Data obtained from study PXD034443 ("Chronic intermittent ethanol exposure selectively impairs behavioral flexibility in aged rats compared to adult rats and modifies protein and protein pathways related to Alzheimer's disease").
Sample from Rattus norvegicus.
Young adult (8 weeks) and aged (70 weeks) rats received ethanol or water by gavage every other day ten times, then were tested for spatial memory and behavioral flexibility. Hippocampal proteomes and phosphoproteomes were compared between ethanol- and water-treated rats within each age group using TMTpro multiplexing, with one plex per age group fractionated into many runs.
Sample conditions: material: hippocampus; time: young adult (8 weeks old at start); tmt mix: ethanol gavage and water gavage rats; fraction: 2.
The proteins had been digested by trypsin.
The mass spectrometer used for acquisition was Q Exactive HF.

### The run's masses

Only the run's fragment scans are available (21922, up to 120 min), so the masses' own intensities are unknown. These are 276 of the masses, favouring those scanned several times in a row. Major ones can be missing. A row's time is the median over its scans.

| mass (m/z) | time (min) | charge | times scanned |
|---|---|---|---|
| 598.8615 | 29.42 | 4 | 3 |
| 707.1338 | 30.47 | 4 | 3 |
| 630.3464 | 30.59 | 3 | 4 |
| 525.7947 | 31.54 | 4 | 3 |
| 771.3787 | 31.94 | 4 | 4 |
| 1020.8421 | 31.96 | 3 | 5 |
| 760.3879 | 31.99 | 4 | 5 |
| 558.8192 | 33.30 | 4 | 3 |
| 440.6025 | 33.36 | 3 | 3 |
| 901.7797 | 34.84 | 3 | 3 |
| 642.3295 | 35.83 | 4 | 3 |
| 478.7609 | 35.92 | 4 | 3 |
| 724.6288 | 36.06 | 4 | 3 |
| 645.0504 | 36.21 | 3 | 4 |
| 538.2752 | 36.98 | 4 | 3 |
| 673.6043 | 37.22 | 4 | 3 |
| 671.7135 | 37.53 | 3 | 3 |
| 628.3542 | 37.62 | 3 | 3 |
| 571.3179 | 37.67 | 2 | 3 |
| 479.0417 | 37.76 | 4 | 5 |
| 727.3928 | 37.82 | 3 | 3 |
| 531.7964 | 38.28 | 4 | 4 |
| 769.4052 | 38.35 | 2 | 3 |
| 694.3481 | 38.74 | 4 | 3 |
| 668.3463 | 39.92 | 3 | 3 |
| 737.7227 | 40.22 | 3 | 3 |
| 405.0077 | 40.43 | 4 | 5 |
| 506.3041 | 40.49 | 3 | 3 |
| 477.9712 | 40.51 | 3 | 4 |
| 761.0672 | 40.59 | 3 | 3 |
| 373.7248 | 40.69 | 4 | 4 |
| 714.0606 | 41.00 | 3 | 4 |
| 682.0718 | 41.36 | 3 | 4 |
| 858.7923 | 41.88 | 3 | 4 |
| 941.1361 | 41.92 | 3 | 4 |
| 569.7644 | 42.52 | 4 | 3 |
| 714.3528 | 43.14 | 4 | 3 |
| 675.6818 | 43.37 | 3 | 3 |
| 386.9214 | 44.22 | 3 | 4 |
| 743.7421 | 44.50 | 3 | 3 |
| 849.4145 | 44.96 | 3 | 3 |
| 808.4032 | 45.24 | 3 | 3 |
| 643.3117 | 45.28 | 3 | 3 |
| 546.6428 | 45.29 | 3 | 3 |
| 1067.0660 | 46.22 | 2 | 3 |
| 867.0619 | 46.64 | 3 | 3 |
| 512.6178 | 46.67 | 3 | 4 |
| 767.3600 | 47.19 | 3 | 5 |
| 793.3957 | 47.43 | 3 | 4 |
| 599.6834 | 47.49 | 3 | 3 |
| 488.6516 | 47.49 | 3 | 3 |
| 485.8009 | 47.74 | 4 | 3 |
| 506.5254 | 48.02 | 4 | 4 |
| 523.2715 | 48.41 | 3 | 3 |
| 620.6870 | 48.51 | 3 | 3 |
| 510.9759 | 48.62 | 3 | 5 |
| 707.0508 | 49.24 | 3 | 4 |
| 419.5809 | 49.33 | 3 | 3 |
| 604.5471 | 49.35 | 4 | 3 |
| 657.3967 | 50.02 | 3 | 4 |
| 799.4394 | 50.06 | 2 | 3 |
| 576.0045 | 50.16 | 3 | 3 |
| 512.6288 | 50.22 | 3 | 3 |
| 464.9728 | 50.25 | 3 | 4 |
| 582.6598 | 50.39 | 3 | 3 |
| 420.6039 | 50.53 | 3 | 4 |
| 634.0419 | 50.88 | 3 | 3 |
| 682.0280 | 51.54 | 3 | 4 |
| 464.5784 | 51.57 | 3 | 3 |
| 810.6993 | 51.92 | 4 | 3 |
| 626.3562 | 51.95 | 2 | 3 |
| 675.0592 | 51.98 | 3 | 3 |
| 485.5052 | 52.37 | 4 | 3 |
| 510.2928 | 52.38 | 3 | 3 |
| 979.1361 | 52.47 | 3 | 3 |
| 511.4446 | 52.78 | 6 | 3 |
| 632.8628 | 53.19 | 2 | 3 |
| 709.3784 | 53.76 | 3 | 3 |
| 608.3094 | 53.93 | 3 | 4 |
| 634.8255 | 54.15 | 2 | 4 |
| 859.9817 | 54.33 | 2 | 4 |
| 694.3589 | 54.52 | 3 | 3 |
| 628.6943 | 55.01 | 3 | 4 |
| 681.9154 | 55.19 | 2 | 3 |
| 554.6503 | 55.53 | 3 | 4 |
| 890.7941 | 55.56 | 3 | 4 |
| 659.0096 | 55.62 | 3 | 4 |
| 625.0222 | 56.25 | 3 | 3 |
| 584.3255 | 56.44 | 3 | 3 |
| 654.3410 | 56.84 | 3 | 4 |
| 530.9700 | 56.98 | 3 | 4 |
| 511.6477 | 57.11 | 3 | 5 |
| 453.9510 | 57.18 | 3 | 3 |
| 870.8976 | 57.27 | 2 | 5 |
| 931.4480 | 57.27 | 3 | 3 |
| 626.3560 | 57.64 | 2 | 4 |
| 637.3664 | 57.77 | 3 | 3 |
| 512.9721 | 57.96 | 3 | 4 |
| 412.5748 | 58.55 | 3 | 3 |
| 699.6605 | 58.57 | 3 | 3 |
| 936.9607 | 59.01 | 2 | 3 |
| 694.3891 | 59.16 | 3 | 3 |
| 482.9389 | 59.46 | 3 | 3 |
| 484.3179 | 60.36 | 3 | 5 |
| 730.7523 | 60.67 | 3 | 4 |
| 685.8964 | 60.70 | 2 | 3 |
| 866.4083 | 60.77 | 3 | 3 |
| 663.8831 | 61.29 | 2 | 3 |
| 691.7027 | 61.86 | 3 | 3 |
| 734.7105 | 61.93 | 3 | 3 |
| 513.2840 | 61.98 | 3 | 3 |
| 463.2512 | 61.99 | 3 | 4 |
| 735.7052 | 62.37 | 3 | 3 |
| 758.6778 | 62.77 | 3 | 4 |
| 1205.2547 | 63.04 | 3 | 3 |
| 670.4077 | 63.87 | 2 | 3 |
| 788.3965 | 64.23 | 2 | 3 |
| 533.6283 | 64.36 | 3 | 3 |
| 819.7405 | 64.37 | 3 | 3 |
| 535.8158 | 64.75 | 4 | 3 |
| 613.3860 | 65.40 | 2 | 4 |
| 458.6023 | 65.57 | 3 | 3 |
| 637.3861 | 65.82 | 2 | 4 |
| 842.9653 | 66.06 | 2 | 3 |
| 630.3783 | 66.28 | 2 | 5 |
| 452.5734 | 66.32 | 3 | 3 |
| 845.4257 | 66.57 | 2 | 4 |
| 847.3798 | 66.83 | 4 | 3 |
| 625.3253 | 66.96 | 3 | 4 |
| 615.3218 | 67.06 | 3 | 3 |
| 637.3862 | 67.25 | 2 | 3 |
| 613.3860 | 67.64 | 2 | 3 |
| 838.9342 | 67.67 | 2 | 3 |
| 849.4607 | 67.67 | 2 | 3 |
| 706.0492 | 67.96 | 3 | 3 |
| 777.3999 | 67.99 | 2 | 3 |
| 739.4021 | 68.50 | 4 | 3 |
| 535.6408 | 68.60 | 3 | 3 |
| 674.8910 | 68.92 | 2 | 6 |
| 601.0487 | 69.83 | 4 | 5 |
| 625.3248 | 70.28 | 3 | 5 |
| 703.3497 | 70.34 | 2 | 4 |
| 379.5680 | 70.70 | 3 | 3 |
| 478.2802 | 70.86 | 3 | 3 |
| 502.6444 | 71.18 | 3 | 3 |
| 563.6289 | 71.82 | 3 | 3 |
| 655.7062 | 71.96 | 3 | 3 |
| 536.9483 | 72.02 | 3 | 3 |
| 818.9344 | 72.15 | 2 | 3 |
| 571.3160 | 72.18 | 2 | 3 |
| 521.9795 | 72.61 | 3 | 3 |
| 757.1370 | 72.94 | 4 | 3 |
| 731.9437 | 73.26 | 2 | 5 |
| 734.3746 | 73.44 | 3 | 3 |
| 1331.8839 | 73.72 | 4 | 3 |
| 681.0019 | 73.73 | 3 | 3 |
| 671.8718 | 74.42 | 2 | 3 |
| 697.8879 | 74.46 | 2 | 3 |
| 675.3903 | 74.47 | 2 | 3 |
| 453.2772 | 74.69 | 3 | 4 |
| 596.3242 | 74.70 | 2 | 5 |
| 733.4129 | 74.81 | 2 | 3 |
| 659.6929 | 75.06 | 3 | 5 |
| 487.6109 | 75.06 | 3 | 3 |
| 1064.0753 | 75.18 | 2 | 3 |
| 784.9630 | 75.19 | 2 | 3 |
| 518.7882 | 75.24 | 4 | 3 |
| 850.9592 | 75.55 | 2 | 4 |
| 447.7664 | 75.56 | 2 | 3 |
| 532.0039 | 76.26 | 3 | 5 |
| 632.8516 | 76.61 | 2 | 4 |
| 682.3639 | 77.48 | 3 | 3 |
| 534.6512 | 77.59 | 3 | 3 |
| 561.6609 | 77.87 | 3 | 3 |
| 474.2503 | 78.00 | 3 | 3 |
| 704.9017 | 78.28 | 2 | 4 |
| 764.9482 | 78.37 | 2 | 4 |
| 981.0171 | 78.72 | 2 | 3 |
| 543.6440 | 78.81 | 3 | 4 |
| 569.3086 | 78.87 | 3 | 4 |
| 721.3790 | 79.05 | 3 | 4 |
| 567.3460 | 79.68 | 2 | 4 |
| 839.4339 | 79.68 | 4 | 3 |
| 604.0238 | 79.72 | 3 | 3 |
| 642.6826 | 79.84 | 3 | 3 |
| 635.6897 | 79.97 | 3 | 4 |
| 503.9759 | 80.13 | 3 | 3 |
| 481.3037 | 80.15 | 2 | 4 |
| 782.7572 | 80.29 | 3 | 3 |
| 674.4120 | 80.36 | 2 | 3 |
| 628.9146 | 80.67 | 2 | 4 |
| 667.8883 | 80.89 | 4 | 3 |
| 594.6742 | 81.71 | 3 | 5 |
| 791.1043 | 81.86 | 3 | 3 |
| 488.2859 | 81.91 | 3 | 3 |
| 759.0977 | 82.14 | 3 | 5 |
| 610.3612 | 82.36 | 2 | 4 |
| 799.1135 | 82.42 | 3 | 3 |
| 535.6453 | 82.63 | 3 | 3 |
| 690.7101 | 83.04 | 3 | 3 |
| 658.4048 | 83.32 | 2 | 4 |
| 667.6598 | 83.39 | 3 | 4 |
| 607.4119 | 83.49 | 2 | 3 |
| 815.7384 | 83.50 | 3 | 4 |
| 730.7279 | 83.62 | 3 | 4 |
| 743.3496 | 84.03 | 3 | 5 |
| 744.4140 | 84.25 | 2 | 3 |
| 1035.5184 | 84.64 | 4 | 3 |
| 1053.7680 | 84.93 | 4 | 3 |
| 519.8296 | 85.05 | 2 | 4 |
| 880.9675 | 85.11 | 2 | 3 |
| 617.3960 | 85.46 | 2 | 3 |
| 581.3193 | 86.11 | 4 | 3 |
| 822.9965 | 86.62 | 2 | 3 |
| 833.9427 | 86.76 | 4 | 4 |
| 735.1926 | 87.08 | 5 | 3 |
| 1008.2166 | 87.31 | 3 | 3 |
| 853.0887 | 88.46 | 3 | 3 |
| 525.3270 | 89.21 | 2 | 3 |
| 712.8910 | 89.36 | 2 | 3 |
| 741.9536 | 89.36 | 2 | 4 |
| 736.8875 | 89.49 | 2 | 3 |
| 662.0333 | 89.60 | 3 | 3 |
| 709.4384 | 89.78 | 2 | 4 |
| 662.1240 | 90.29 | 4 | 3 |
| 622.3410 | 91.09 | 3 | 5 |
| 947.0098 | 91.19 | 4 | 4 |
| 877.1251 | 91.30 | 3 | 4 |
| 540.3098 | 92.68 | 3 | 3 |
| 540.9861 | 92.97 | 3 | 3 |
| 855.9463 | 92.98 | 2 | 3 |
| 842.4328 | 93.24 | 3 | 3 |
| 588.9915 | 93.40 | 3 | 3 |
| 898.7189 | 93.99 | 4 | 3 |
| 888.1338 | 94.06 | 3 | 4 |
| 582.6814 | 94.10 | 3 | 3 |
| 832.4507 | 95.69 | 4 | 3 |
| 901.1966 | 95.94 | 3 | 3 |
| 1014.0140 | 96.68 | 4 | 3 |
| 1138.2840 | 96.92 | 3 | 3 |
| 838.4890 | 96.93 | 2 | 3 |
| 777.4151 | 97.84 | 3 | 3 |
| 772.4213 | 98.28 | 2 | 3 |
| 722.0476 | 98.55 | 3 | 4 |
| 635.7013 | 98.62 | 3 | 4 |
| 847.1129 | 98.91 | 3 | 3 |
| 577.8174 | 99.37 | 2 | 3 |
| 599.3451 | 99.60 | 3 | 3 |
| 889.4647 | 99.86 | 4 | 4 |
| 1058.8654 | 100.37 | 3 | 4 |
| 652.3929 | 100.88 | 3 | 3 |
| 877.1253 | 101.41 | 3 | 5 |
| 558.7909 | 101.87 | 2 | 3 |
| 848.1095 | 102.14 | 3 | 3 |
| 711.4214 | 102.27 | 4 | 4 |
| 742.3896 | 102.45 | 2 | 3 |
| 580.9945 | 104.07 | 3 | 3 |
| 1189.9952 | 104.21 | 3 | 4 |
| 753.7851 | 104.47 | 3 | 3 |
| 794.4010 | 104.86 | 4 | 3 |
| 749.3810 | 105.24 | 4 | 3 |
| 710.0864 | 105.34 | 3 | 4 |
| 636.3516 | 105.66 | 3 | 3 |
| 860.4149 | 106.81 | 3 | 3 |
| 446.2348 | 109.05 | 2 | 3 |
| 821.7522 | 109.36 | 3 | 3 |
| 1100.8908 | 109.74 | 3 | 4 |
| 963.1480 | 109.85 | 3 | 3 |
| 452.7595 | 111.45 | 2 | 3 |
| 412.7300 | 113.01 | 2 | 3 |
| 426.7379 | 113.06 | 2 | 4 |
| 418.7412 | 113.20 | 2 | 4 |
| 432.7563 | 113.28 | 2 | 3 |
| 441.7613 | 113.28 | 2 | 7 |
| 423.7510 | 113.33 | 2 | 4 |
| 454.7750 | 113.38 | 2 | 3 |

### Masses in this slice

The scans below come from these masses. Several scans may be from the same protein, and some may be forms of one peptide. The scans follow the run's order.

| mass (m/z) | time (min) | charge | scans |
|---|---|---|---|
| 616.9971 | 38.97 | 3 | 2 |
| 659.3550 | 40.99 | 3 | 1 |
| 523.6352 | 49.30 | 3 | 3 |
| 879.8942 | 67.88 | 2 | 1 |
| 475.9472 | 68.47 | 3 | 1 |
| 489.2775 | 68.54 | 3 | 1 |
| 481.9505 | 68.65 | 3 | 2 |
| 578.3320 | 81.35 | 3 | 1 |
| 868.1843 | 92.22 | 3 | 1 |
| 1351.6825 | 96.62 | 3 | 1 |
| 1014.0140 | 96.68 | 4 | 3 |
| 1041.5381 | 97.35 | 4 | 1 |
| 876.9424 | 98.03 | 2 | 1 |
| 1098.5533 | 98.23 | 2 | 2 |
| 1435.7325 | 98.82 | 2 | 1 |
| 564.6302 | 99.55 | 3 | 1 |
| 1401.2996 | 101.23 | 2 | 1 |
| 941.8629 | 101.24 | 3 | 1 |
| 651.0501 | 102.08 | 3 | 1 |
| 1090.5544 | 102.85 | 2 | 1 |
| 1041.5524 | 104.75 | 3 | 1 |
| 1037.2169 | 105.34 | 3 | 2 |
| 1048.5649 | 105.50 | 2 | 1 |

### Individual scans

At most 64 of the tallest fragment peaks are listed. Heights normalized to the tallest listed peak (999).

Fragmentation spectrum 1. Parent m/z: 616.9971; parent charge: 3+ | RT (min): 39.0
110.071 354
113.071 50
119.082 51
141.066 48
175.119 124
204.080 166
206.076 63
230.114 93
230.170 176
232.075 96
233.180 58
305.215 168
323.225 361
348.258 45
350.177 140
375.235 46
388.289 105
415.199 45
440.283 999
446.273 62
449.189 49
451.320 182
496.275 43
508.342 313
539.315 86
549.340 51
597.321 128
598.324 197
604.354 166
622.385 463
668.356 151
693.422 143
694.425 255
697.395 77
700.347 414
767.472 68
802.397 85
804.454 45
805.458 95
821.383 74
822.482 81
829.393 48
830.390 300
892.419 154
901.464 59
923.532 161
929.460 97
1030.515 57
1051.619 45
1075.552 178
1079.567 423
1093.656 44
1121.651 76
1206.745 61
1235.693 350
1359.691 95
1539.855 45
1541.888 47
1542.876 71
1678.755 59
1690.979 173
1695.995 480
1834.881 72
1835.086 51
Peaks accounted for: 451.320 = y1 +K[TMTpro]; 508.342 = y2 +G; 622.385 = y3 +N; 693.422 = y4 +A; 804.454 = y5-17; 305.215 = intact tag
Shortlist:
* [TMTpro]-C[Carbamidomethyl]AYEVTQANGK[TMTpro], probable, 90%

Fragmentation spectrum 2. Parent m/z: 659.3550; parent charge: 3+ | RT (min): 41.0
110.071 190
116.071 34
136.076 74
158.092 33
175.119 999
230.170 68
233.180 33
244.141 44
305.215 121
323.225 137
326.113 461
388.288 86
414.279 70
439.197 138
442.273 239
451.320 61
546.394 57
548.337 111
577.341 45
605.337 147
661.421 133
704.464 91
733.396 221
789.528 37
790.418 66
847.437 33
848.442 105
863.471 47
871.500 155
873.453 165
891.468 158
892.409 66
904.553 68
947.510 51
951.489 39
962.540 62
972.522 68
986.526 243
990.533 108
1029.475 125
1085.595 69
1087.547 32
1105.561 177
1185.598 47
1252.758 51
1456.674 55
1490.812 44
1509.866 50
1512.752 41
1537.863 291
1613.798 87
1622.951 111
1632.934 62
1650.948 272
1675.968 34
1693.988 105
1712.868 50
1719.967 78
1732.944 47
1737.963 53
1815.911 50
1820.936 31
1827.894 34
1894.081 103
Peaks accounted for: 175.119 = y1 +R; 326.113 = y2 +C[Trioxidation]; 439.197 = y3 +L; 871.500 = y4 +K[TMTpro]; 986.526 = y5 +D; 1085.595 = y6 +V; 442.273 = b1 +[TMTpro]-H; 605.337 = b2 +Y; 733.396 = b3 +Q; 790.418 = b4 +G; 891.468 = b5 +T; 990.533 = b6 +V; 1105.561 = b7 +D; 1537.863 = b8 +K[TMTpro]; 1650.948 = b9 +L; 158.092 = y1-17; 873.453 = b5-18; 972.522 = b6-18; 1087.547 = b7-18; 1632.934 = b9-18; 414.279 = a1; 577.341 = a2; 863.471 = a5; 962.540 = a6; 1509.866 = a8; 1622.951 = a9; 546.394 = int K[TMTpro]L; 548.337 = int DK[TMTpro]; 661.421 = int DK[TMTpro]L; 110.071 = Imm-H; 136.076 = Imm-Y; 305.215 = intact tag
Shortlist:
* [TMTpro]-HYQGTVDK[TMTpro]LC[Trioxidation]R, probable, 90%

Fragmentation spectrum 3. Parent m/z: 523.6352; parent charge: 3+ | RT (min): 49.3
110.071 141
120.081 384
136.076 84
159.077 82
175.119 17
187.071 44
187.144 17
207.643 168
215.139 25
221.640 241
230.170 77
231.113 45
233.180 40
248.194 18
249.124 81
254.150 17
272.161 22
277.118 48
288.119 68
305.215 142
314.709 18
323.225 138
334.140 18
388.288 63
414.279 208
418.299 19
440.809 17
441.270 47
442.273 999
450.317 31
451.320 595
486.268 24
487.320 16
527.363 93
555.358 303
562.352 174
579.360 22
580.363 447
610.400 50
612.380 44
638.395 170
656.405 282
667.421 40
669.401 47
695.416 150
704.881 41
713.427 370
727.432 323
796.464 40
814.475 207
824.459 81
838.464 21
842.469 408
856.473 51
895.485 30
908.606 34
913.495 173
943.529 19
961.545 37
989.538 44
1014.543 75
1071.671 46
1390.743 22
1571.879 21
Peaks accounted for: 451.320 = y1 +K[TMTpro]; 580.363 = y2 +E; 727.432 = y3 +F; 856.473 = y4 +E; 913.495 = y5 +G; 1014.543 = y6 +T; 442.273 = b1 +[TMTpro]-H; 221.640 = b1^2; 555.358 = b2 +L; 656.405 = b3 +T; 713.427 = b4 +G; 842.469 = b5 +E; 989.538 = b6 +F; 562.352 = y2-18; 838.464 = y4-18; 895.485 = y5-18; 638.395 = b3-18; 695.416 = b4-18; 824.459 = b5-18; 486.268 = b6-18^2; 414.279 = a1; 527.363 = a2; 814.475 = a5; 961.545 = a6; 159.077 = int TG; 187.071 = int GE; 187.144 = int LT-28; 215.139 = int LT; 249.124 = int EF-28; 254.150 = int LTG-18; 272.161 = int LTG; 277.118 = int EF; 288.119 = int TGE; 334.140 = int GEF; 110.071 = Imm-H; 120.081 = Imm-F; 305.215 = intact tag
Shortlist:
* [TMTpro]-HLTGEFEK[TMTpro], confident, 99%

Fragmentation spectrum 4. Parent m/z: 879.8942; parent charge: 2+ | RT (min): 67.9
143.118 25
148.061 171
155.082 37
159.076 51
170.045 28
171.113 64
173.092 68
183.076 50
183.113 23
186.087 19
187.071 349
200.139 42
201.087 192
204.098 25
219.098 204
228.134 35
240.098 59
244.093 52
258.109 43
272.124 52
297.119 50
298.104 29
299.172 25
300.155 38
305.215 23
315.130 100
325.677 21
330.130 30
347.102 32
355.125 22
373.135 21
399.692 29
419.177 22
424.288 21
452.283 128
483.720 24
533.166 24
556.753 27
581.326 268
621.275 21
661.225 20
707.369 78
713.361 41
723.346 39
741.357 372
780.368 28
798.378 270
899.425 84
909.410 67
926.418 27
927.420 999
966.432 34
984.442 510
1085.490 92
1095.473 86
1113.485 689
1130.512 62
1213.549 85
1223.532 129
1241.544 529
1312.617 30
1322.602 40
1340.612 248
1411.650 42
Peaks accounted for: 148.061 = y1 +E; 219.098 = y2 +A; 419.177 = y4 +AE; 452.283 = b1 +[TMTpro]-F; 581.326 = b2 +E; 741.357 = b3 +C[Carbamidomethyl]; 798.378 = b4 +G; 927.420 = b5 +E; 984.442 = b6 +G; 1113.485 = b7 +E; 1241.544 = b8 +Q; 1340.612 = b9 +V; 1411.650 = b10 +A; 201.087 = y2-18; 330.130 = y3-18; 723.346 = b3-18; 780.368 = b4-18; 909.410 = b5-18; 966.432 = b6-18; 1095.473 = b7-18; 1223.532 = b8-18; 1322.602 = b9-18; 424.288 = a1; 713.361 = a3; 899.425 = a5; 1085.490 = a7; 1213.549 = a8; 1312.617 = a9; 143.118 = int VA-28; 159.076 = int GE-28; 171.113 = int VA; 187.071 = int GE; 200.139 = int QV-28; 228.134 = int QV; 240.098 = int EQ-18; 244.093 = int GEG; 258.109 = int EQ; 272.124 = int AEA; 297.119 = int GEQ-18; 299.172 = int QVA; 300.155 = int VAE; 315.130 = int GEQ; 347.102 = int EC[Carbamidomethyl]G; 373.135 = int GEGE; 305.215 = intact tag
Shortlist:
* [TMTpro]-FEC[Carbamidomethyl]GEGEQVAEAE, confident, 99%

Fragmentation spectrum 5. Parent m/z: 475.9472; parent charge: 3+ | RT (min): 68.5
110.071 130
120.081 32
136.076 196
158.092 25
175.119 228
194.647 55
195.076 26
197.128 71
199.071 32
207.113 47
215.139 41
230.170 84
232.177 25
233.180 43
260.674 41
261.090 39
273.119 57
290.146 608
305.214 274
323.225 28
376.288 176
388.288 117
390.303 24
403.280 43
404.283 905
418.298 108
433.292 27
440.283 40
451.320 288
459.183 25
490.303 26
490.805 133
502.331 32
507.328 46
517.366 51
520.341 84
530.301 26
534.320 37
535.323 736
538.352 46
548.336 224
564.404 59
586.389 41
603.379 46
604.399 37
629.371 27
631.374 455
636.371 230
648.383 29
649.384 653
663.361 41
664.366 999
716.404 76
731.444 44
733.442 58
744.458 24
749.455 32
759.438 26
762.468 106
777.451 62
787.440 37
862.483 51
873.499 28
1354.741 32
Peaks accounted for: 451.320 = y1 +K[TMTpro]; 520.341 = y2 +S[Dehydrated]; 260.674 = y2^2; 649.384 = y3 +E; 762.468 = y4 +L; 404.283 = b1 +[TMTpro]-V; 535.323 = b2 +M; 664.366 = b3 +E; 777.451 = b4 +L; 502.331 = y2-18; 631.374 = y3-18; 744.458 = y4-18; 873.499 = y5-18; 759.438 = b4-18; 376.288 = a1; 507.328 = a2; 636.371 = a3; 749.455 = a4; 199.071 = int ES[Dehydrated]; 261.090 = int ME; 305.214 = intact tag
Shortlist:
* [TMTpro]-VMELES[Dehydrated]K[TMTpro], probable, 85%
* [TMTpro]-VMELE[Dehydrated]SK[TMTpro], unlikely, 5%
These differ only in where the modification sits.

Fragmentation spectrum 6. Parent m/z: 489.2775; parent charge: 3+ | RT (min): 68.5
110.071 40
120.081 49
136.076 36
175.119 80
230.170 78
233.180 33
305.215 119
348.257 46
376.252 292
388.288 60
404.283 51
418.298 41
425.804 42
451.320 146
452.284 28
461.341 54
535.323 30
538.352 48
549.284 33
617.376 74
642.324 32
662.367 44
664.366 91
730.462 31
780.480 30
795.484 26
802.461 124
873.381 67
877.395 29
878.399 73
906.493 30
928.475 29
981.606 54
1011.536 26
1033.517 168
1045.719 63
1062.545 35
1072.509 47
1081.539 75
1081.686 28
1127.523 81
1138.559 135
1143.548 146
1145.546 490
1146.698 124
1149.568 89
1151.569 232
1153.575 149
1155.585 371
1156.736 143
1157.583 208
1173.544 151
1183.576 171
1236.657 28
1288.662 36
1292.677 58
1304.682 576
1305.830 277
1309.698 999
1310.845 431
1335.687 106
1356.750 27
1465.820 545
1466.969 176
Peaks accounted for: 451.320 = y1 +K[TMTpro]; 538.352 = y2 +S; 802.461 = y4 +LE[Cation:Na]; 1062.545 = y6 +ME; 404.283 = b1 +[TMTpro]-V; 535.323 = b2 +M; 664.366 = b3 +E; 928.475 = b5 +LE[Cation:Na]; 1465.820 = parent; 305.215 = intact tag
Shortlist:
* [TMTpro]-VMELESK[TMTpro] with a sodium ion in place of a proton (+21.982 Da) (unlocalised), possible, 40%

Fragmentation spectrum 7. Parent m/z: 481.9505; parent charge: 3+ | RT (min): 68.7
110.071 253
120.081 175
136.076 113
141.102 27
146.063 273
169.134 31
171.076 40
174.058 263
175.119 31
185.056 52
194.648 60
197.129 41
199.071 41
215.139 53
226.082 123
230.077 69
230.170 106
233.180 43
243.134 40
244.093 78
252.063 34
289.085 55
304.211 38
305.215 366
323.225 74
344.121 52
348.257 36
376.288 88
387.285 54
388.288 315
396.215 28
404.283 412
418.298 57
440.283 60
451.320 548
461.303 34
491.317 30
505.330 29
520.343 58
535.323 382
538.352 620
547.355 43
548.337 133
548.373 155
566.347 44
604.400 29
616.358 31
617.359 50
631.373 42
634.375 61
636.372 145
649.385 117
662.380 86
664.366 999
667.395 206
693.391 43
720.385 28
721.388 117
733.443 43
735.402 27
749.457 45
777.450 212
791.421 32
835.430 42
Compared with scan 5, this peptide measures about 18.01 Da heavier. Recurring here: scan 5's b1, b2, b3, b4 and y1. Shifted by that mass: scan 5's y2 to 538.352, y3 to 667.395.
Peaks accounted for: 451.320 = y1 +K[TMTpro]; 538.352 = y2 +S; 667.395 = y3 +E; 404.283 = b1 +[TMTpro]-V; 535.323 = b2 +M; 664.366 = b3 +E; 777.450 = b4 +L; 520.343 = y2-18; 649.385 = y3-18; 376.288 = a1; 636.372 = a3; 749.457 = a4; 215.139 = int EL-28; 243.134 = int EL; 305.215 = intact tag
Shortlist:
* [TMTpro]-VMELESK[TMTpro], confident, 99%

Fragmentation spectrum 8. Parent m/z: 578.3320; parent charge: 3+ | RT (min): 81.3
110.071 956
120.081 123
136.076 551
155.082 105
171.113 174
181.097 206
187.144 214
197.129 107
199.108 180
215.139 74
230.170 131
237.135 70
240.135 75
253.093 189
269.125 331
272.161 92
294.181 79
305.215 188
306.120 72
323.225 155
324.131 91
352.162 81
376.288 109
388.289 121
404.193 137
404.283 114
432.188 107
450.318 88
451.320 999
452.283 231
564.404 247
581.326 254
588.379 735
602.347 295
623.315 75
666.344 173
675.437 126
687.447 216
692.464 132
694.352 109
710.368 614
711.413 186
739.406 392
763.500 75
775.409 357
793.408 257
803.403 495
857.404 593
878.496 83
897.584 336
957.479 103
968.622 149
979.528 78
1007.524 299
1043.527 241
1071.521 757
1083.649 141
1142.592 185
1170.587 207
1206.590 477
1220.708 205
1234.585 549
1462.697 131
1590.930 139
Peaks accounted for: 451.320 = y1 +K[TMTpro]; 564.404 = y2 +I; 692.464 = y3 +Q; 763.500 = y4 +A; 452.283 = b1 +[TMTpro]-F; 581.326 = b2 +E; 710.368 = b3 +E; 857.404 = b4 +M[Oxidation]; 675.437 = y3-17; 793.408 = b4-64; 120.081 = Imm-F; 305.215 = intact tag
Shortlist:
* [TMTpro]-FEEM[Oxidation]IAQIK[TMTpro], confident, 99%

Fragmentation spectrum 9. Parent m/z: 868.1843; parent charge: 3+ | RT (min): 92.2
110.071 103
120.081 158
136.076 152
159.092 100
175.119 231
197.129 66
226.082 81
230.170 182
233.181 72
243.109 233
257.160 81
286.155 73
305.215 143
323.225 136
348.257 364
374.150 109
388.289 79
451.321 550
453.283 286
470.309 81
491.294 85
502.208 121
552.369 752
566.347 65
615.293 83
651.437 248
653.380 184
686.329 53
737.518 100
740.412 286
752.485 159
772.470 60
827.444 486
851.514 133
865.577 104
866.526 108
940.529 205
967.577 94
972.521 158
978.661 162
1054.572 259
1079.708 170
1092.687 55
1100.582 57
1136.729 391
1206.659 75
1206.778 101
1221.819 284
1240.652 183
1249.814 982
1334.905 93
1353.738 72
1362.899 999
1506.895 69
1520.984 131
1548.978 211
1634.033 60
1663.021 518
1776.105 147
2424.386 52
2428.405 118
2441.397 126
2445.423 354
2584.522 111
Peaks accounted for: 451.321 = y1 +K[TMTpro]; 566.347 = y2 +D; 653.380 = y3 +S; 740.412 = y4 +S; 827.444 = y5 +S; 940.529 = y6 +L; 1054.572 = y7 +N; 1240.652 = y8 +W; 1353.738 = y9 +L; 737.518 = b1 +[TMTpro]-K[TMTpro]; 865.577 = b2 +Q; 978.661 = b3 +I; 1079.708 = b4 +T; 1136.729 = b5 +G; 1249.814 = b6 +L; 1362.899 = b7 +L; 1548.978 = b8 +W; 1663.021 = b9 +N; 1776.105 = b10 +L; 1221.819 = a6; 1334.905 = a7; 1520.984 = a8; 159.092 = Imm-W; 305.215 = intact tag
Shortlist:
* [TMTpro]-K[TMTpro]QITGLLWNLSSSDK[TMTpro], confident, 99%

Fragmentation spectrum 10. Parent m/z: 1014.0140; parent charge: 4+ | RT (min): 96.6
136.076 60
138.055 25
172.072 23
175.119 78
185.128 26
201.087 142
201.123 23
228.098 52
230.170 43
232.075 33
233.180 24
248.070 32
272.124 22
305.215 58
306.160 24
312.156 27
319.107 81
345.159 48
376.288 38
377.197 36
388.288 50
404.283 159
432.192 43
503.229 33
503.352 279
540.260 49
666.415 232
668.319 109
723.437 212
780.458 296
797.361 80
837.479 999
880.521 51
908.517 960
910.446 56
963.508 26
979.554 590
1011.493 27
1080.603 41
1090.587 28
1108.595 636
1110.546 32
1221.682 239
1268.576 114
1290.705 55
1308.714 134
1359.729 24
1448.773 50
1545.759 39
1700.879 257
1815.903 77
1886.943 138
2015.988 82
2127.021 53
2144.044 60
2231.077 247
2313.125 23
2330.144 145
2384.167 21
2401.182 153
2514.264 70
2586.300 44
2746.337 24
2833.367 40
Peaks accounted for: 175.119 = y1 +R; 306.160 = y2 +M; 377.197 = y3 +A; 540.260 = y4 +Y; 668.319 = y5 +Q; 797.361 = y6 +E; 910.446 = y7 +L; 1011.493 = y8 +T; 1268.576 = y10 +C[Carbamidomethyl]P; 1700.879 = y11 +K[TMTpro]; 1815.903 = y12 +D; 1886.943 = y13 +A; 2015.988 = y14 +E; 2144.044 = y15 +Q; 2231.077 = y16 +S; 2330.144 = y17 +V; 2401.182 = y18 +A; 2514.264 = y19 +L; 404.283 = b1 +[TMTpro]-V; 503.352 = b2 +V; 666.415 = b3 +Y; 723.437 = b4 +G; 780.458 = b5 +G; 837.479 = b6 +G; 908.517 = b7 +A; 979.554 = b8 +A; 1108.595 = b9 +E; 1221.682 = b10 +I; 1308.714 = b11 +S; 2127.021 = y15-17; 2313.125 = y17-17; 2384.167 = y18-17; 1090.587 = b9-18; 1290.705 = b11-18; 376.288 = a1; 880.521 = a7; 1080.603 = a9; 172.072 = int GGG; 185.128 = int AL; 201.087 = int AE; 201.123 = int IS; 232.075 = int C[Carbamidomethyl]A; 248.070 = int SC[Carbamidomethyl]; 272.124 = int AAE; 319.107 = int SC[Carbamidomethyl]A; 345.159 = int C[Carbamidomethyl]AL; 432.192 = int ISC[Carbamidomethyl]A; 136.076 = Imm-Y; 305.215 = intact tag
Shortlist:
* [TMTpro]-VVYGGGAAEISC[Carbamidomethyl]ALAVSQEADK[TMTpro]C[Carbamidomethyl]PTLEQYAMR, confident, 99%

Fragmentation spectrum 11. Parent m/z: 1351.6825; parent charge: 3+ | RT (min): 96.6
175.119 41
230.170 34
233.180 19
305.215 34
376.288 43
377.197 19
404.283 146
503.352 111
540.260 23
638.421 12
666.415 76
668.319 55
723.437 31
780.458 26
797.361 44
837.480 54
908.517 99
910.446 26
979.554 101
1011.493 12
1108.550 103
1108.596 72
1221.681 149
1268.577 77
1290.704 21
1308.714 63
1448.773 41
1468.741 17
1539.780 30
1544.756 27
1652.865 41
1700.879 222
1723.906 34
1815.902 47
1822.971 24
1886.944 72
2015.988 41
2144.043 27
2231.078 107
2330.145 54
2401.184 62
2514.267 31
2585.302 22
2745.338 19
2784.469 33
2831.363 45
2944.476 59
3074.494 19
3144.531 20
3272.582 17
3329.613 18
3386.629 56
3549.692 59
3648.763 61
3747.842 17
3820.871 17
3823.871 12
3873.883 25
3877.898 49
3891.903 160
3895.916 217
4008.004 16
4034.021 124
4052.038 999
Same neutral mass as scan 10, in a different charge state and at about the same time. The peaks in common include that scan's y12, y13, y14, y15, y16, y17, y18 and y19.
Peaks accounted for: 175.119 = y1 +R; 377.197 = y3 +AM; 540.260 = y4 +Y; 668.319 = y5 +Q; 797.361 = y6 +E; 910.446 = y7 +L; 1011.493 = y8 +T; 1108.550 = y9 +P; 1268.577 = y10 +C[Carbamidomethyl]; 1700.879 = y11 +K[TMTpro]; 1815.902 = y12 +D; 1886.944 = y13 +A; 2015.988 = y14 +E; 2144.043 = y15 +Q; 2231.078 = y16 +S; 2330.145 = y17 +V; 2401.184 = y18 +A; 2514.267 = y19 +L; 2585.302 = y20 +A; 2745.338 = y21 +C[Carbamidomethyl]; 3074.494 = y24 +EIS; 404.283 = b1 +[TMTpro]-V; 503.352 = b2 +V; 666.415 = b3 +Y; 723.437 = b4 +G; 780.458 = b5 +G; 837.480 = b6 +G; 908.517 = b7 +A; 979.554 = b8 +A; 1108.596 = b9 +E; 1221.681 = b10 +I; 1308.714 = b11 +S; 1468.741 = b12 +C[Carbamidomethyl]; 1539.780 = b13 +A; 1652.865 = b14 +L; 1723.906 = b15 +A; 1822.971 = b16 +V; 1290.704 = b11-18; 376.288 = a1; 638.421 = a3; 305.215 = intact tag
Shortlist:
* [TMTpro]-VVYGGGAAEISC[Carbamidomethyl]ALAVSQEADK[TMTpro]C[Carbamidomethyl]PTLEQYAMR, confident, 99%

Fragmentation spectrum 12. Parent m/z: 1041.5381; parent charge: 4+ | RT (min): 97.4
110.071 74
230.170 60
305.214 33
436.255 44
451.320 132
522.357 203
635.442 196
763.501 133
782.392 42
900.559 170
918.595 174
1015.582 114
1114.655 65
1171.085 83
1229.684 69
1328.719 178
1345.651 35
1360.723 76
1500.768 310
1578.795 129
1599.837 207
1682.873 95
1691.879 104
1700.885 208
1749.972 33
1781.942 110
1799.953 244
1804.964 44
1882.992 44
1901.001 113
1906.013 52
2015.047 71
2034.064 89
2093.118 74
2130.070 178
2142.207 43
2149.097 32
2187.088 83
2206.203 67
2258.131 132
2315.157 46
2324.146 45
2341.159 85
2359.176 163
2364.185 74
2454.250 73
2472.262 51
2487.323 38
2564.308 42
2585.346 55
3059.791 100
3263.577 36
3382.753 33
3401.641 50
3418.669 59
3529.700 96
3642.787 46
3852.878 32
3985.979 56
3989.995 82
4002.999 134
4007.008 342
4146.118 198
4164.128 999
Peaks accounted for: 451.320 = y1 +K[TMTpro]; 522.357 = y2 +A; 635.442 = y3 +I; 763.501 = y4 +Q; 900.559 = y5 +H; 1015.582 = y6 +D; 1114.655 = y7 +V; 1229.684 = y8 +D; 1360.723 = y9 +M; 1578.795 = y11 +SM; 1691.879 = y12 +L; 1804.964 = y13 +I; 1906.013 = y14 +T; 2034.064 = y16 +GA; 2149.097 = y17 +D; 2364.185 = y19 +TN; 2564.308 = y21 +TV; 3382.753 = y26; 436.255 = b1 +[TMTpro]-M; 1328.719 = b6; 1500.768 = b8 +GD; 1599.837 = b9 +V; 1700.885 = b10 +T; 1799.953 = b11 +V; 1901.001 = b12 +T; 2015.047 = b13 +N; 2130.070 = b14 +D; 2187.088 = b15 +G; 2258.131 = b16 +A; 2359.176 = b17 +T; 2472.262 = b18 +I; 2585.346 = b19 +L; 3263.577 = b25; 1682.873 = b10-18; 1781.942 = b11-18; 1882.992 = b12-18; 2341.159 = b17-18; 1171.085 = b17-18^2; 2454.250 = b18-18; 110.071 = Imm-H; 305.214 = intact tag
Shortlist:
* [TMTpro]-MMVDK[TMTpro]DGDVTVTNDGATILSMMDVDHQIAK[TMTpro], confident, 99%

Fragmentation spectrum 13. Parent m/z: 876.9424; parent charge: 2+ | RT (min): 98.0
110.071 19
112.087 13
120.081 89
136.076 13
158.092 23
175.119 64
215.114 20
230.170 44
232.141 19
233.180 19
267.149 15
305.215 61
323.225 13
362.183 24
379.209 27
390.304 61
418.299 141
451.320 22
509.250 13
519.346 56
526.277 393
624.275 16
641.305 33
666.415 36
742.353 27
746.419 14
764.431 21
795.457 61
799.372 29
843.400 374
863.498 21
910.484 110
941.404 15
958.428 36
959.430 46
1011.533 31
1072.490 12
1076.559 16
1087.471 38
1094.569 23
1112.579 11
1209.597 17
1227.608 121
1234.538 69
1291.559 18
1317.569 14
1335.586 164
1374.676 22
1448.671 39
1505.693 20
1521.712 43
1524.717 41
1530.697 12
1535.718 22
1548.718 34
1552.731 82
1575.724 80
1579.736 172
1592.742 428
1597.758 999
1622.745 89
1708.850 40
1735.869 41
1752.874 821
Peaks accounted for: 175.119 = y1 +R; 232.141 = y2 +G; 379.209 = y3 +F; 526.277 = y4 +F; 641.305 = y5 +D; 742.353 = y6 +T; 843.400 = y7 +T; 958.428 = y8 +D; 1087.471 = y9 +E; 1234.538 = y10 +F; 1335.586 = y11 +T; 418.299 = b1 +[TMTpro]-L; 519.346 = b2 +T; 666.415 = b3 +F; 795.457 = b4 +E; 910.484 = b5 +D; 1011.533 = b6 +T; 1112.579 = b7 +T; 1227.608 = b8 +D; 1374.676 = b9 +F; 158.092 = y1-17; 215.114 = y2-17; 362.183 = y3-17; 509.250 = y4-17; 624.275 = y5-17; 941.404 = y8-17; 1317.569 = y11-18; 1094.569 = b7-18; 1209.597 = b8-18; 390.304 = a1; 1752.874 = parent; 112.087 = Imm-R-17; 120.081 = Imm-F; 305.215 = intact tag
Shortlist:
* [TMTpro]-LTFEDTTDFFGR, confident, 99%

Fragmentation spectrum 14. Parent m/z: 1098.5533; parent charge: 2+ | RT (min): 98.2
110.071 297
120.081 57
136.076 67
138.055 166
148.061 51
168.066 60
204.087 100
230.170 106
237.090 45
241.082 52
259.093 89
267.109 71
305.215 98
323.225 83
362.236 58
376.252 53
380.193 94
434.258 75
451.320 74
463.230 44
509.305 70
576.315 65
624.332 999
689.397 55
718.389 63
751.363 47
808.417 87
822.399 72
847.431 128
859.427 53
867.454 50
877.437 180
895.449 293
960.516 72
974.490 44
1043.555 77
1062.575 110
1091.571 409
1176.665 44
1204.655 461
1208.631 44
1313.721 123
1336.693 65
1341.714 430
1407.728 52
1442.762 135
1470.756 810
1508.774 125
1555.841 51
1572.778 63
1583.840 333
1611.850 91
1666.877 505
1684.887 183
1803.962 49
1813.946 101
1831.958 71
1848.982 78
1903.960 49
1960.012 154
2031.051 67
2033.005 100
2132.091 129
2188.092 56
Peaks accounted for: 237.090 = y2 +AM[Oxidation]; 1572.778 = y14; 362.236 = b1 +[TMTpro]-G; 509.305 = b2 +F; 624.332 = b3 +D; 808.417 = b5 +PS; 895.449 = b6 +S; 1091.571 = b8 +PV; 1204.655 = b9 +L; 1341.714 = b10 +H; 1470.756 = b11 +E; 1583.840 = b12 +L; 1684.887 = b13 +T; 1831.958 = b14 +F; 1960.012 = b15 +Q; 2031.051 = b16 +A; 1508.774 = y14-64; 877.437 = b6-18; 974.490 = b7-18; 1666.877 = b13-18; 1813.946 = b14-18; 867.454 = a6; 1176.665 = a9; 1313.721 = a10; 1442.762 = a11; 1555.841 = a12; 1803.962 = a14; 267.109 = int HE; 380.193 = int LHE; 576.315 = int PVLHE; 689.397 = int PVLHEL; 110.071 = Imm-H; 120.081 = Imm-F; 305.215 = intact tag
Shortlist:
* [TMTpro]-GFDPSSPVLHELTFQAM[Oxidation], confident, 99%

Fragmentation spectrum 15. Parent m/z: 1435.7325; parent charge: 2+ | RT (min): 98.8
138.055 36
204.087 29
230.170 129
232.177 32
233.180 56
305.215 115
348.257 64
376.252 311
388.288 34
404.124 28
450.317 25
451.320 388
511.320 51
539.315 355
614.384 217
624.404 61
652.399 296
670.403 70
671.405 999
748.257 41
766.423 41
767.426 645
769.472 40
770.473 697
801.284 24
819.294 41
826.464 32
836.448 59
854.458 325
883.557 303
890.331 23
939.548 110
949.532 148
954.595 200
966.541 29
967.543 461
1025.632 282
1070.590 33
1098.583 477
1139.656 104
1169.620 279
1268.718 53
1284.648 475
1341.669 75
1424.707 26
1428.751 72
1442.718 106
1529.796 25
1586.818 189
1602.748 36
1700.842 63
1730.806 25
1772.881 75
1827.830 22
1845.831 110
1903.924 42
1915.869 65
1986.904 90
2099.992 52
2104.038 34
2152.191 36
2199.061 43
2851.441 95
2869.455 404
Peaks accounted for: 451.320 = y1 +K[TMTpro]; 614.384 = y2 +Y; 671.405 = y3 +G; 770.473 = y4 +V; 883.557 = y5 +I; 954.595 = y6 +A; 1025.632 = y7 +A; 1268.718 = y9 +QD; 1428.751 = y10 +C[Carbamidomethyl]; 1529.796 = y11 +T; 1586.818 = y12 +G; 1772.881 = y14 +AD; 1903.924 = y15 +M; 2104.038 = y17 +SL; 376.252 = b1 +[TMTpro]-A; 539.315 = b2 +Y; 652.399 = b3 +I; 767.426 = b4 +D; 854.458 = b5 +S; 967.543 = b6 +L; 1098.583 = b7 +M; 1169.620 = b8 +A; 1284.648 = b9 +D; 1341.669 = b10 +G; 1442.718 = b11 +T; 1602.748 = b12 +C[Carbamidomethyl]; 1730.806 = b13 +Q; 1845.831 = b14 +D; 836.448 = b5-18; 949.532 = b6-18; 1424.707 = b11-18; 1827.830 = b14-18; 348.257 = a1; 511.320 = a2; 624.404 = a3; 826.464 = a5; 939.548 = a6; 1070.590 = a7; 404.124 = int C[Carbamidomethyl]QD; 305.215 = intact tag
Shortlist:
* [TMTpro]-AYIDSLMADGTC[Carbamidomethyl]QDAAIVGYK[TMTpro], confident, 99%

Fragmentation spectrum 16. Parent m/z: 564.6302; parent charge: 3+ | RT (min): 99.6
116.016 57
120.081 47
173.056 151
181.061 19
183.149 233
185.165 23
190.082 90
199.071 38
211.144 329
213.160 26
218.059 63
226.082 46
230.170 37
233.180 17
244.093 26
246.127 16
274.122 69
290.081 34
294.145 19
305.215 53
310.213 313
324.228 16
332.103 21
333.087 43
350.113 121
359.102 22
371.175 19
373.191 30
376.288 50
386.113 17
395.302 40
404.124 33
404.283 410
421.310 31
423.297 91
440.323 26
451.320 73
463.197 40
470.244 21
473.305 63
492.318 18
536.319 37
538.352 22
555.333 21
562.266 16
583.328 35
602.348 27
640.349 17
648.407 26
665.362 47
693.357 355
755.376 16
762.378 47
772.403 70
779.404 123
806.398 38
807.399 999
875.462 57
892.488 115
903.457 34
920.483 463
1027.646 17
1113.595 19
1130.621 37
Peaks accounted for: 190.082 = y2 +GN; 350.113 = y3 +C[Carbamidomethyl]; 463.197 = y4 +L; 562.266 = y5 +V; 772.403 = y7 +PI; 404.283 = b1 +[TMTpro]-V; 693.357 = b3 +C[Carbamidomethyl]E; 807.399 = b4 +N; 920.483 = b5 +I; 1130.621 = b7 +PI; 173.056 = y2-17; 332.103 = y3-18; 333.087 = y3-17; 755.376 = y7-17; 903.457 = b5-17; 1113.595 = b7-17; 376.288 = a1; 536.319 = a2; 665.362 = a3; 779.404 = a4; 892.488 = a5; 183.149 = int IP-28; 185.165 = int IV-28; 211.144 = int IP; 213.160 = int IV; 218.059 = int C[Carbamidomethyl]G; 226.082 = int EN-18; 244.093 = int EN; 246.127 = int LC[Carbamidomethyl]-28; 274.122 = int LC[Carbamidomethyl]; 290.081 = int C[Carbamidomethyl]E; 310.213 = int PIV; 324.228 = int IPI; 373.191 = int VLC[Carbamidomethyl]; 386.113 = int C[Carbamidomethyl]EN-18; 404.124 = int C[Carbamidomethyl]EN; 423.297 = int IPIV; 583.328 = int PIVLC[Carbamidomethyl]; 640.349 = int PIVLC[Carbamidomethyl]G; 305.215 = intact tag
Shortlist:
* [TMTpro]-VC[Carbamidomethyl]ENIPIVLC[Carbamidomethyl]GN, confident, 99%

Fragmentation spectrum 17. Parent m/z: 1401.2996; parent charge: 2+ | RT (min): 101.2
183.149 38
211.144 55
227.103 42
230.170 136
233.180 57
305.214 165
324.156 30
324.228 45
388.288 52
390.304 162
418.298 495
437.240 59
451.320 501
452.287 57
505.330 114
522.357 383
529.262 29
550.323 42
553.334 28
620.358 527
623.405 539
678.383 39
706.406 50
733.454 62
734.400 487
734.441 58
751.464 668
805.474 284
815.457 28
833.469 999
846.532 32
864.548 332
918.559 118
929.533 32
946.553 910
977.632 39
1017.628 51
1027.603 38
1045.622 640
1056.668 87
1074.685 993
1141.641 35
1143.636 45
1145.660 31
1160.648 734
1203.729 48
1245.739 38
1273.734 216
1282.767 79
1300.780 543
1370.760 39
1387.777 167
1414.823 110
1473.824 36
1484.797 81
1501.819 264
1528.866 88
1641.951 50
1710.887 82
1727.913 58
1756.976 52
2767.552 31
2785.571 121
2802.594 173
Peaks accounted for: 451.320 = y1 +K[TMTpro]; 522.357 = y2 +A; 623.405 = y3 +T; 751.464 = y4 +Q; 864.548 = y5 +I; 977.632 = y6 +L; 1074.685 = y7 +P; 1203.729 = y8 +E; 1300.780 = y9 +P; 1414.823 = y10 +N; 1528.866 = y11 +N; 1641.951 = y12 +I; 1756.976 = y13 +D; 418.298 = b1 +[TMTpro]-I; 505.330 = b2 +S; 620.358 = b3 +D; 734.400 = b4 +N; 833.469 = b5 +V; 946.553 = b6 +L; 1045.622 = b7 +V; 1160.648 = b8 +D; 1273.734 = b9 +I; 1387.777 = b10 +N; 1501.819 = b11 +N; 1727.913 = b13 +PE; 733.454 = y4-18; 734.441 = y4-17; 846.532 = y5-18; 1056.668 = y7-18; 1282.767 = y9-18; 815.457 = b5-18; 929.533 = b6-17; 1027.603 = b7-18; 1370.760 = b10-17; 1484.797 = b11-17; 1710.887 = b13-17; 390.304 = a1; 706.406 = a4; 805.474 = a5; 918.559 = a6; 1017.628 = a7; 1245.739 = a9; 1473.824 = a11; 183.149 = int PL-28; 211.144 = int PL; 227.103 = int PE; 324.156 = int PEP; 324.228 = int PLI; 437.240 = int PEPL; 452.287 = int PLIQ; 550.323 = int PEPLI; 553.334 = int PLIQT; 678.383 = int PEPLIQ; 305.214 = intact tag
Shortlist:
* [TMTpro]-ISDNVLVDINNPEPLIQTAK[TMTpro], confident, 99%

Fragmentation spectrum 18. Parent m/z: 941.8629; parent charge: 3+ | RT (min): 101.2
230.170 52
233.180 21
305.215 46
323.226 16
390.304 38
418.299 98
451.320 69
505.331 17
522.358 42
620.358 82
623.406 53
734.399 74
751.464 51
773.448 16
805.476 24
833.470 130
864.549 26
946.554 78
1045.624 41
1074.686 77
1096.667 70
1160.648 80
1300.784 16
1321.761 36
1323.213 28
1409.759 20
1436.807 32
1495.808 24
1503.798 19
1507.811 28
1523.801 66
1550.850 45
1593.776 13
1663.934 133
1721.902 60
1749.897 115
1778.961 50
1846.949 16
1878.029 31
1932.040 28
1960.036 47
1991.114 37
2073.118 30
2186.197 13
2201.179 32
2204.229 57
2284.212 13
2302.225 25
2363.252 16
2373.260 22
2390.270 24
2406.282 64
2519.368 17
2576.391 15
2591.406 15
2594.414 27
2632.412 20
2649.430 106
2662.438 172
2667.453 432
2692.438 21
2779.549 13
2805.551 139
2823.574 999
Peaks accounted for: none made
Shortlist: no confident match

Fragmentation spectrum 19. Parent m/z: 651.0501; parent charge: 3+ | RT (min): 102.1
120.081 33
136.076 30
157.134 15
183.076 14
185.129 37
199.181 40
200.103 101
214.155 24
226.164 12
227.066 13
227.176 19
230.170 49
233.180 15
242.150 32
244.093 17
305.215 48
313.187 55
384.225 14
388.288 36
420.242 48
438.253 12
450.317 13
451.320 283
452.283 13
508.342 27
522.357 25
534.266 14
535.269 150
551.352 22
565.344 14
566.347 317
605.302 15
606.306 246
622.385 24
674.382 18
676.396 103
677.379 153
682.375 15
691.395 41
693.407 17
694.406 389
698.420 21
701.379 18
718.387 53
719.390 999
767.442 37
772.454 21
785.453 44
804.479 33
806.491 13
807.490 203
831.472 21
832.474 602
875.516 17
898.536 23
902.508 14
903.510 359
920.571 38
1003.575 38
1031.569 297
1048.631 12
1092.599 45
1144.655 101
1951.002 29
Peaks accounted for: 451.320 = y1 +K[TMTpro]; 226.164 = y1^2; 566.347 = y2 +D; 694.406 = y3 +Q; 807.490 = y4 +I; 920.571 = y5 +L; 1048.631 = y6 +Q; 420.242 = b1 +[TMTpro]-D; 535.269 = b2 +N[Deamidated]; 606.306 = b3 +A; 719.390 = b4 +L; 832.474 = b5 +L; 903.510 = b6 +A; 1031.569 = b7 +Q; 1144.655 = b8 +L; 676.396 = y3-18; 677.379 = y3-17; 701.379 = b4-18; 691.395 = a4; 804.479 = a5; 875.516 = a6; 1003.575 = a7; 157.134 = int AL-28; 185.129 = int AL; 199.181 = int LL-28; 200.103 = int AQ; 214.155 = int QL-28; 227.176 = int LL; 242.150 = int QL; 244.093 = int QD; 313.187 = int LAQ; 305.215 = intact tag
Shortlist:
* [TMTpro]-DN[Deamidated]ALLAQLIQDK[TMTpro], confident, 99%

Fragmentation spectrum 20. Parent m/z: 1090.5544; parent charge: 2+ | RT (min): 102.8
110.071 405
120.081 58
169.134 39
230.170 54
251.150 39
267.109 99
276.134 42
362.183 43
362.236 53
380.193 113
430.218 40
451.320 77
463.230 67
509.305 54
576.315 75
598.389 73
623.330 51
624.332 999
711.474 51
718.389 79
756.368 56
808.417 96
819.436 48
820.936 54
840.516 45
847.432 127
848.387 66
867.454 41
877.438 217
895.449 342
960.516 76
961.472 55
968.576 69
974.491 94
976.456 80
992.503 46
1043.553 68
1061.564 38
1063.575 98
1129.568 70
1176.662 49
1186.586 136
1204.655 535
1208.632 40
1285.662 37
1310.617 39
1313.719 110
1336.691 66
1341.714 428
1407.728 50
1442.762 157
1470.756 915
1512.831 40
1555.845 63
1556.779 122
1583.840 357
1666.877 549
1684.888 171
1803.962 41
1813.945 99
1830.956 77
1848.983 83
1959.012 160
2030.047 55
Against scan 14, the neutral mass is about 16.00 Da lighter. Recurring here: scan 14's b3, b5, b6, b9, b10, b11, b12 and b13. Shifted by that mass: that scan's y14 to 1556.779.
Peaks accounted for: 976.456 = y8; 1285.662 = y11 +PVL; 1556.779 = y14 +PSS; 362.236 = b1 +[TMTpro]-G; 509.305 = b2 +F; 624.332 = b3 +D; 808.417 = b5 +PS; 895.449 = b6 +S; 992.503 = b7 +P; 1204.655 = b9 +VL; 1341.714 = b10 +H; 1470.756 = b11 +E; 1583.840 = b12 +L; 1684.888 = b13 +T; 877.438 = b6-18; 974.491 = b7-18; 1666.877 = b13-18; 1813.945 = b14-18; 867.454 = a6; 1176.662 = a9; 1313.719 = a10; 1442.762 = a11; 1555.845 = a12; 251.150 = int LH; 267.109 = int HE; 276.134 = int FQ; 362.183 = int LHE-18; 380.193 = int LHE; 576.315 = int PVLHE; 110.071 = Imm-H; 120.081 = Imm-F
Shortlist:
* [TMTpro]-GFDPSSPVLHELTFQAM, confident, 99%

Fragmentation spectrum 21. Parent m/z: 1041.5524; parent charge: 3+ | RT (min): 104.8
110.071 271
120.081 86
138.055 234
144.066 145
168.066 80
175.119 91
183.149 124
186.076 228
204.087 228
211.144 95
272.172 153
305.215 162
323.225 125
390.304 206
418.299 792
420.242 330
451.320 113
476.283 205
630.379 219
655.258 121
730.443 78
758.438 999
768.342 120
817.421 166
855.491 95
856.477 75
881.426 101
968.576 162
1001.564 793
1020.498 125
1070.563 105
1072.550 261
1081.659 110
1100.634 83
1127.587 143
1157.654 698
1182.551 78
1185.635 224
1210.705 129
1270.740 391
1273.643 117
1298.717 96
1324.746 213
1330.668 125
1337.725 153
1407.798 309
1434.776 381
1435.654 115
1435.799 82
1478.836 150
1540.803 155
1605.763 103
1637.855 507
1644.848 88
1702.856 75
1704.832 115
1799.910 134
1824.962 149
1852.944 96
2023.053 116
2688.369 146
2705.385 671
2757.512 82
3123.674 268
Peaks accounted for: 175.119 = y1 +R; 476.283 = y4 +STL; 1001.564 = y9; 1100.634 = y10 +V; 1157.654 = y11 +G; 1270.740 = y12 +L; 1407.798 = y13 +H; 1478.836 = y14 +A; 1824.962 = y17 +TNM; 2705.385 = y25; 418.299 = b1 +[TMTpro]-I; 856.477 = b5; 1072.550 = b7 +SE; 1185.635 = b8 +I; 1298.717 = b9 +I; 1644.848 = b12 +TNM; 1852.944 = b14 +AH; 2023.053 = b16 +LG; 2688.369 = y25-17; 390.304 = a1; 183.149 = int PI-28; 211.144 = int PI; 655.258 = int PPEDSE; 110.071 = Imm-H; 305.215 = intact tag
Shortlist:
* [TMTpro]-IPPEDSEIITNMAHLGVPIVTDSTLR, probable, 90%

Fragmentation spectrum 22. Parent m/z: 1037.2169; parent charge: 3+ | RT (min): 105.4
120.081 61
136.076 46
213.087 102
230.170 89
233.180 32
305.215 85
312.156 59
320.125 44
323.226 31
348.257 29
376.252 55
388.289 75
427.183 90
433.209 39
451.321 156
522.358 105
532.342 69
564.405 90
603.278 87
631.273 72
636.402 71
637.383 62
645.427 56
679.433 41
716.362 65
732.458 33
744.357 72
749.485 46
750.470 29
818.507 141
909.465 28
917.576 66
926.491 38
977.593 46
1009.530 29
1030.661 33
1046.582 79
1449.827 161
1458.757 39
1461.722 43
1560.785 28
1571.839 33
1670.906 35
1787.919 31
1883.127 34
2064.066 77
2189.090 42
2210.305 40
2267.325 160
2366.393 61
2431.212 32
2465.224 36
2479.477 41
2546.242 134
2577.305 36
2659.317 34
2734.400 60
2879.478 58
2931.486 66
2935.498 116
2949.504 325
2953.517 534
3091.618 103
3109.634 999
Peaks accounted for: 451.321 = y1 +K[TMTpro]; 564.405 = y2 +L; 679.433 = y3 +D; 1461.722 = y9; 1560.785 = y10 +V; 1787.919 = y12 +NL; 2064.066 = y14 +YL; 2465.224 = y18; 2734.400 = y21 +GVL; 376.252 = b1 +[TMTpro]-A; 532.342 = b3 +GV; 645.427 = b4 +L; 732.458 = b5 +S; 1046.582 = b8 +QAD; 2189.090 = b17; 2431.212 = b19 +LE; 2546.242 = b20 +D; 2659.317 = b21 +L; 348.257 = a1; 3109.634 = parent; 136.076 = Imm-Y; 305.215 = intact tag
Shortlist:
* [TMTpro]-AGVLSQADYLNLVQC[Carbamidomethyl]ETLEDLK[TMTpro] and a sodium ion in place of a proton (+21.982 Da), position not fixed by the fragments, probable, 90%

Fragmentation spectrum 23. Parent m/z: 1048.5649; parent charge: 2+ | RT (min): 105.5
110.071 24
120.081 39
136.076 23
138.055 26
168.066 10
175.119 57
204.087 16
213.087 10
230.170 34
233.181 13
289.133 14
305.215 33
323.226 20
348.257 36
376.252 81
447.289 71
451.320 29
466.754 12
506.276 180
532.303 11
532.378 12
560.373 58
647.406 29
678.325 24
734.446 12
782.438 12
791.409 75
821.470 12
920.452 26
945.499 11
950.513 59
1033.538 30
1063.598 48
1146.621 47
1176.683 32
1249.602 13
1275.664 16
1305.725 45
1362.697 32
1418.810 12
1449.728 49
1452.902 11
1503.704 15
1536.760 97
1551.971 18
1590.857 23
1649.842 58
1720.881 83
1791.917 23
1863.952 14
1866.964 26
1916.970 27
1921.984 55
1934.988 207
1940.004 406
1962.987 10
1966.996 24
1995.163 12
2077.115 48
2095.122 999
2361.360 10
Peaks accounted for: 175.119 = y1 +R; 506.276 = y4 +SLM; 678.325 = y6 +GD; 791.409 = y7 +L; 920.452 = y8 +E; 1033.538 = y9 +L; 1146.621 = y10 +L; 1275.664 = y11 +E; 1362.697 = y12 +S; 1449.728 = y13 +S; 1536.760 = y14 +S; 1649.842 = y15 +L; 1720.881 = y16 +A; 376.252 = b1 +[TMTpro]-A; 447.289 = b2 +A; 560.373 = b3 +L; 647.406 = b4 +S; 821.470 = b6 +SS; 950.513 = b7 +E; 1063.598 = b8 +L; 1176.683 = b9 +L; 1305.725 = b10 +E; 1418.810 = b11 +L; 1590.857 = b13 +GD; 289.133 = y2-17; 348.257 = a1; 532.378 = a3; 305.215 = intact tag
Shortlist:
* [TMTpro]-AALSSSELLELGDSLMR, confident, 99%

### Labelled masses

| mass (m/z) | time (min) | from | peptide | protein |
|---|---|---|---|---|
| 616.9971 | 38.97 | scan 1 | [TMTpro]-C[Carbamidomethyl]AYEVTQANGK[TMTpro] | Stxbp1 |
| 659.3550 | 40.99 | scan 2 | [TMTpro]-HYQGTVDK[TMTpro]LC[Trioxidation]R | Stxbp1 |
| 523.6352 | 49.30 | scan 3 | [TMTpro]-HLTGEFEK[TMTpro] | Rasl2-9 (or a close relative) |
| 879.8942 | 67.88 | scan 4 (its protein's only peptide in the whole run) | [TMTpro]-FEC[Carbamidomethyl]GEGEQVAEAE | Tsfm (rests on one peptide) |
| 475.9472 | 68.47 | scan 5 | [TMTpro]-VMELES[Dehydrated]K[TMTpro] (site uncertain) | Pafah1b1 |
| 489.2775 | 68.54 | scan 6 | [TMTpro]-VMELESK[TMTpro] plus a sodium ion in place of a proton (+21.982 Da), site not determined (only a guess) | Pafah1b1, if the peptide is right |
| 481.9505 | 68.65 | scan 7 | [TMTpro]-VMELESK[TMTpro] | Pafah1b1 |
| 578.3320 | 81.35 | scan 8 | [TMTpro]-FEEM[Oxidation]IAQIK[TMTpro] | Cct5 |
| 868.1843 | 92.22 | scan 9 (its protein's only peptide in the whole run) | [TMTpro]-K[TMTpro]QITGLLWNLSSSDK[TMTpro] | Pkp2 (rests on one peptide) |
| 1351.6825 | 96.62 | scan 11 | [TMTpro]-VVYGGGAAEISC[Carbamidomethyl]ALAVSQEADK[TMTpro]C[Carbamidomethyl]PTLEQYAMR | Cct5 |
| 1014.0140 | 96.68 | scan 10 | [TMTpro]-VVYGGGAAEISC[Carbamidomethyl]ALAVSQEADK[TMTpro]C[Carbamidomethyl]PTLEQYAMR | Cct5 |
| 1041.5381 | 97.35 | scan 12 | [TMTpro]-MMVDK[TMTpro]DGDVTVTNDGATILSMMDVDHQIAK[TMTpro] | Cct5 |
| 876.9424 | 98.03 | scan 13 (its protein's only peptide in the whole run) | [TMTpro]-LTFEDTTDFFGR | Nr2c2ap (rests on one peptide) |
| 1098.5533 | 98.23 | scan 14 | [TMTpro]-GFDPSSPVLHELTFQAM[Oxidation] | Stxbp1 |
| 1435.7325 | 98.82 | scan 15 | [TMTpro]-AYIDSLMADGTC[Carbamidomethyl]QDAAIVGYK[TMTpro] | Pfn1 |
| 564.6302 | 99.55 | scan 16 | [TMTpro]-VC[Carbamidomethyl]ENIPIVLC[Carbamidomethyl]GN | Rasl2-9 (or a close relative) |
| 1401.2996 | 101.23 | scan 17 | [TMTpro]-ISDNVLVDINNPEPLIQTAK[TMTpro] | Cct5 |
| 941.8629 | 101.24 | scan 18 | no label | - |
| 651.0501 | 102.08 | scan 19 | [TMTpro]-DN[Deamidated]ALLAQLIQDK[TMTpro] | Stxbp1 |
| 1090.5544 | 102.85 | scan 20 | [TMTpro]-GFDPSSPVLHELTFQAM | Stxbp1 |
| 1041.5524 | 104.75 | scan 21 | [TMTpro]-IPPEDSEIITNMAHLGVPIVTDSTLR | Stxbp1 |
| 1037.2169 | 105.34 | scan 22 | [TMTpro]-AGVLSQADYLNLVQC[Carbamidomethyl]ETLEDLK[TMTpro] + a sodium ion in place of a proton (+21.982 Da) (site open) | Atp6v0d1 |
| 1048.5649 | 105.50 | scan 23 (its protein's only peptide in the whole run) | [TMTpro]-AALSSSELLELGDSLMR | Ankib1 (rests on one peptide) |

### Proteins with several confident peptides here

- Scans 1, 2, 14, 19, 20 and 21: 5 peptides of Syntaxin-binding protein 1 (Stxbp1, P61765). These scans cover residues 197-208, 236-252, 357-367, 432-457 and 552-562 of its 594 residues.
- Scans 3 and 16: 2 peptides of GTP-binding nuclear protein Ran, testis-specific isoform (Rasl2-9, Q8K586). These scans cover residues 30-37 and 111-122 of its 216 residues. Each could also come from a close relative.
- Scans 8, 10, 11, 12 and 17: 4 peptides of T-complex protein 1 subunit epsilon (Cct5, Q68FQ0). These scans cover residues 60-89, 151-170, 285-293 and 418-449 of its 541 residues.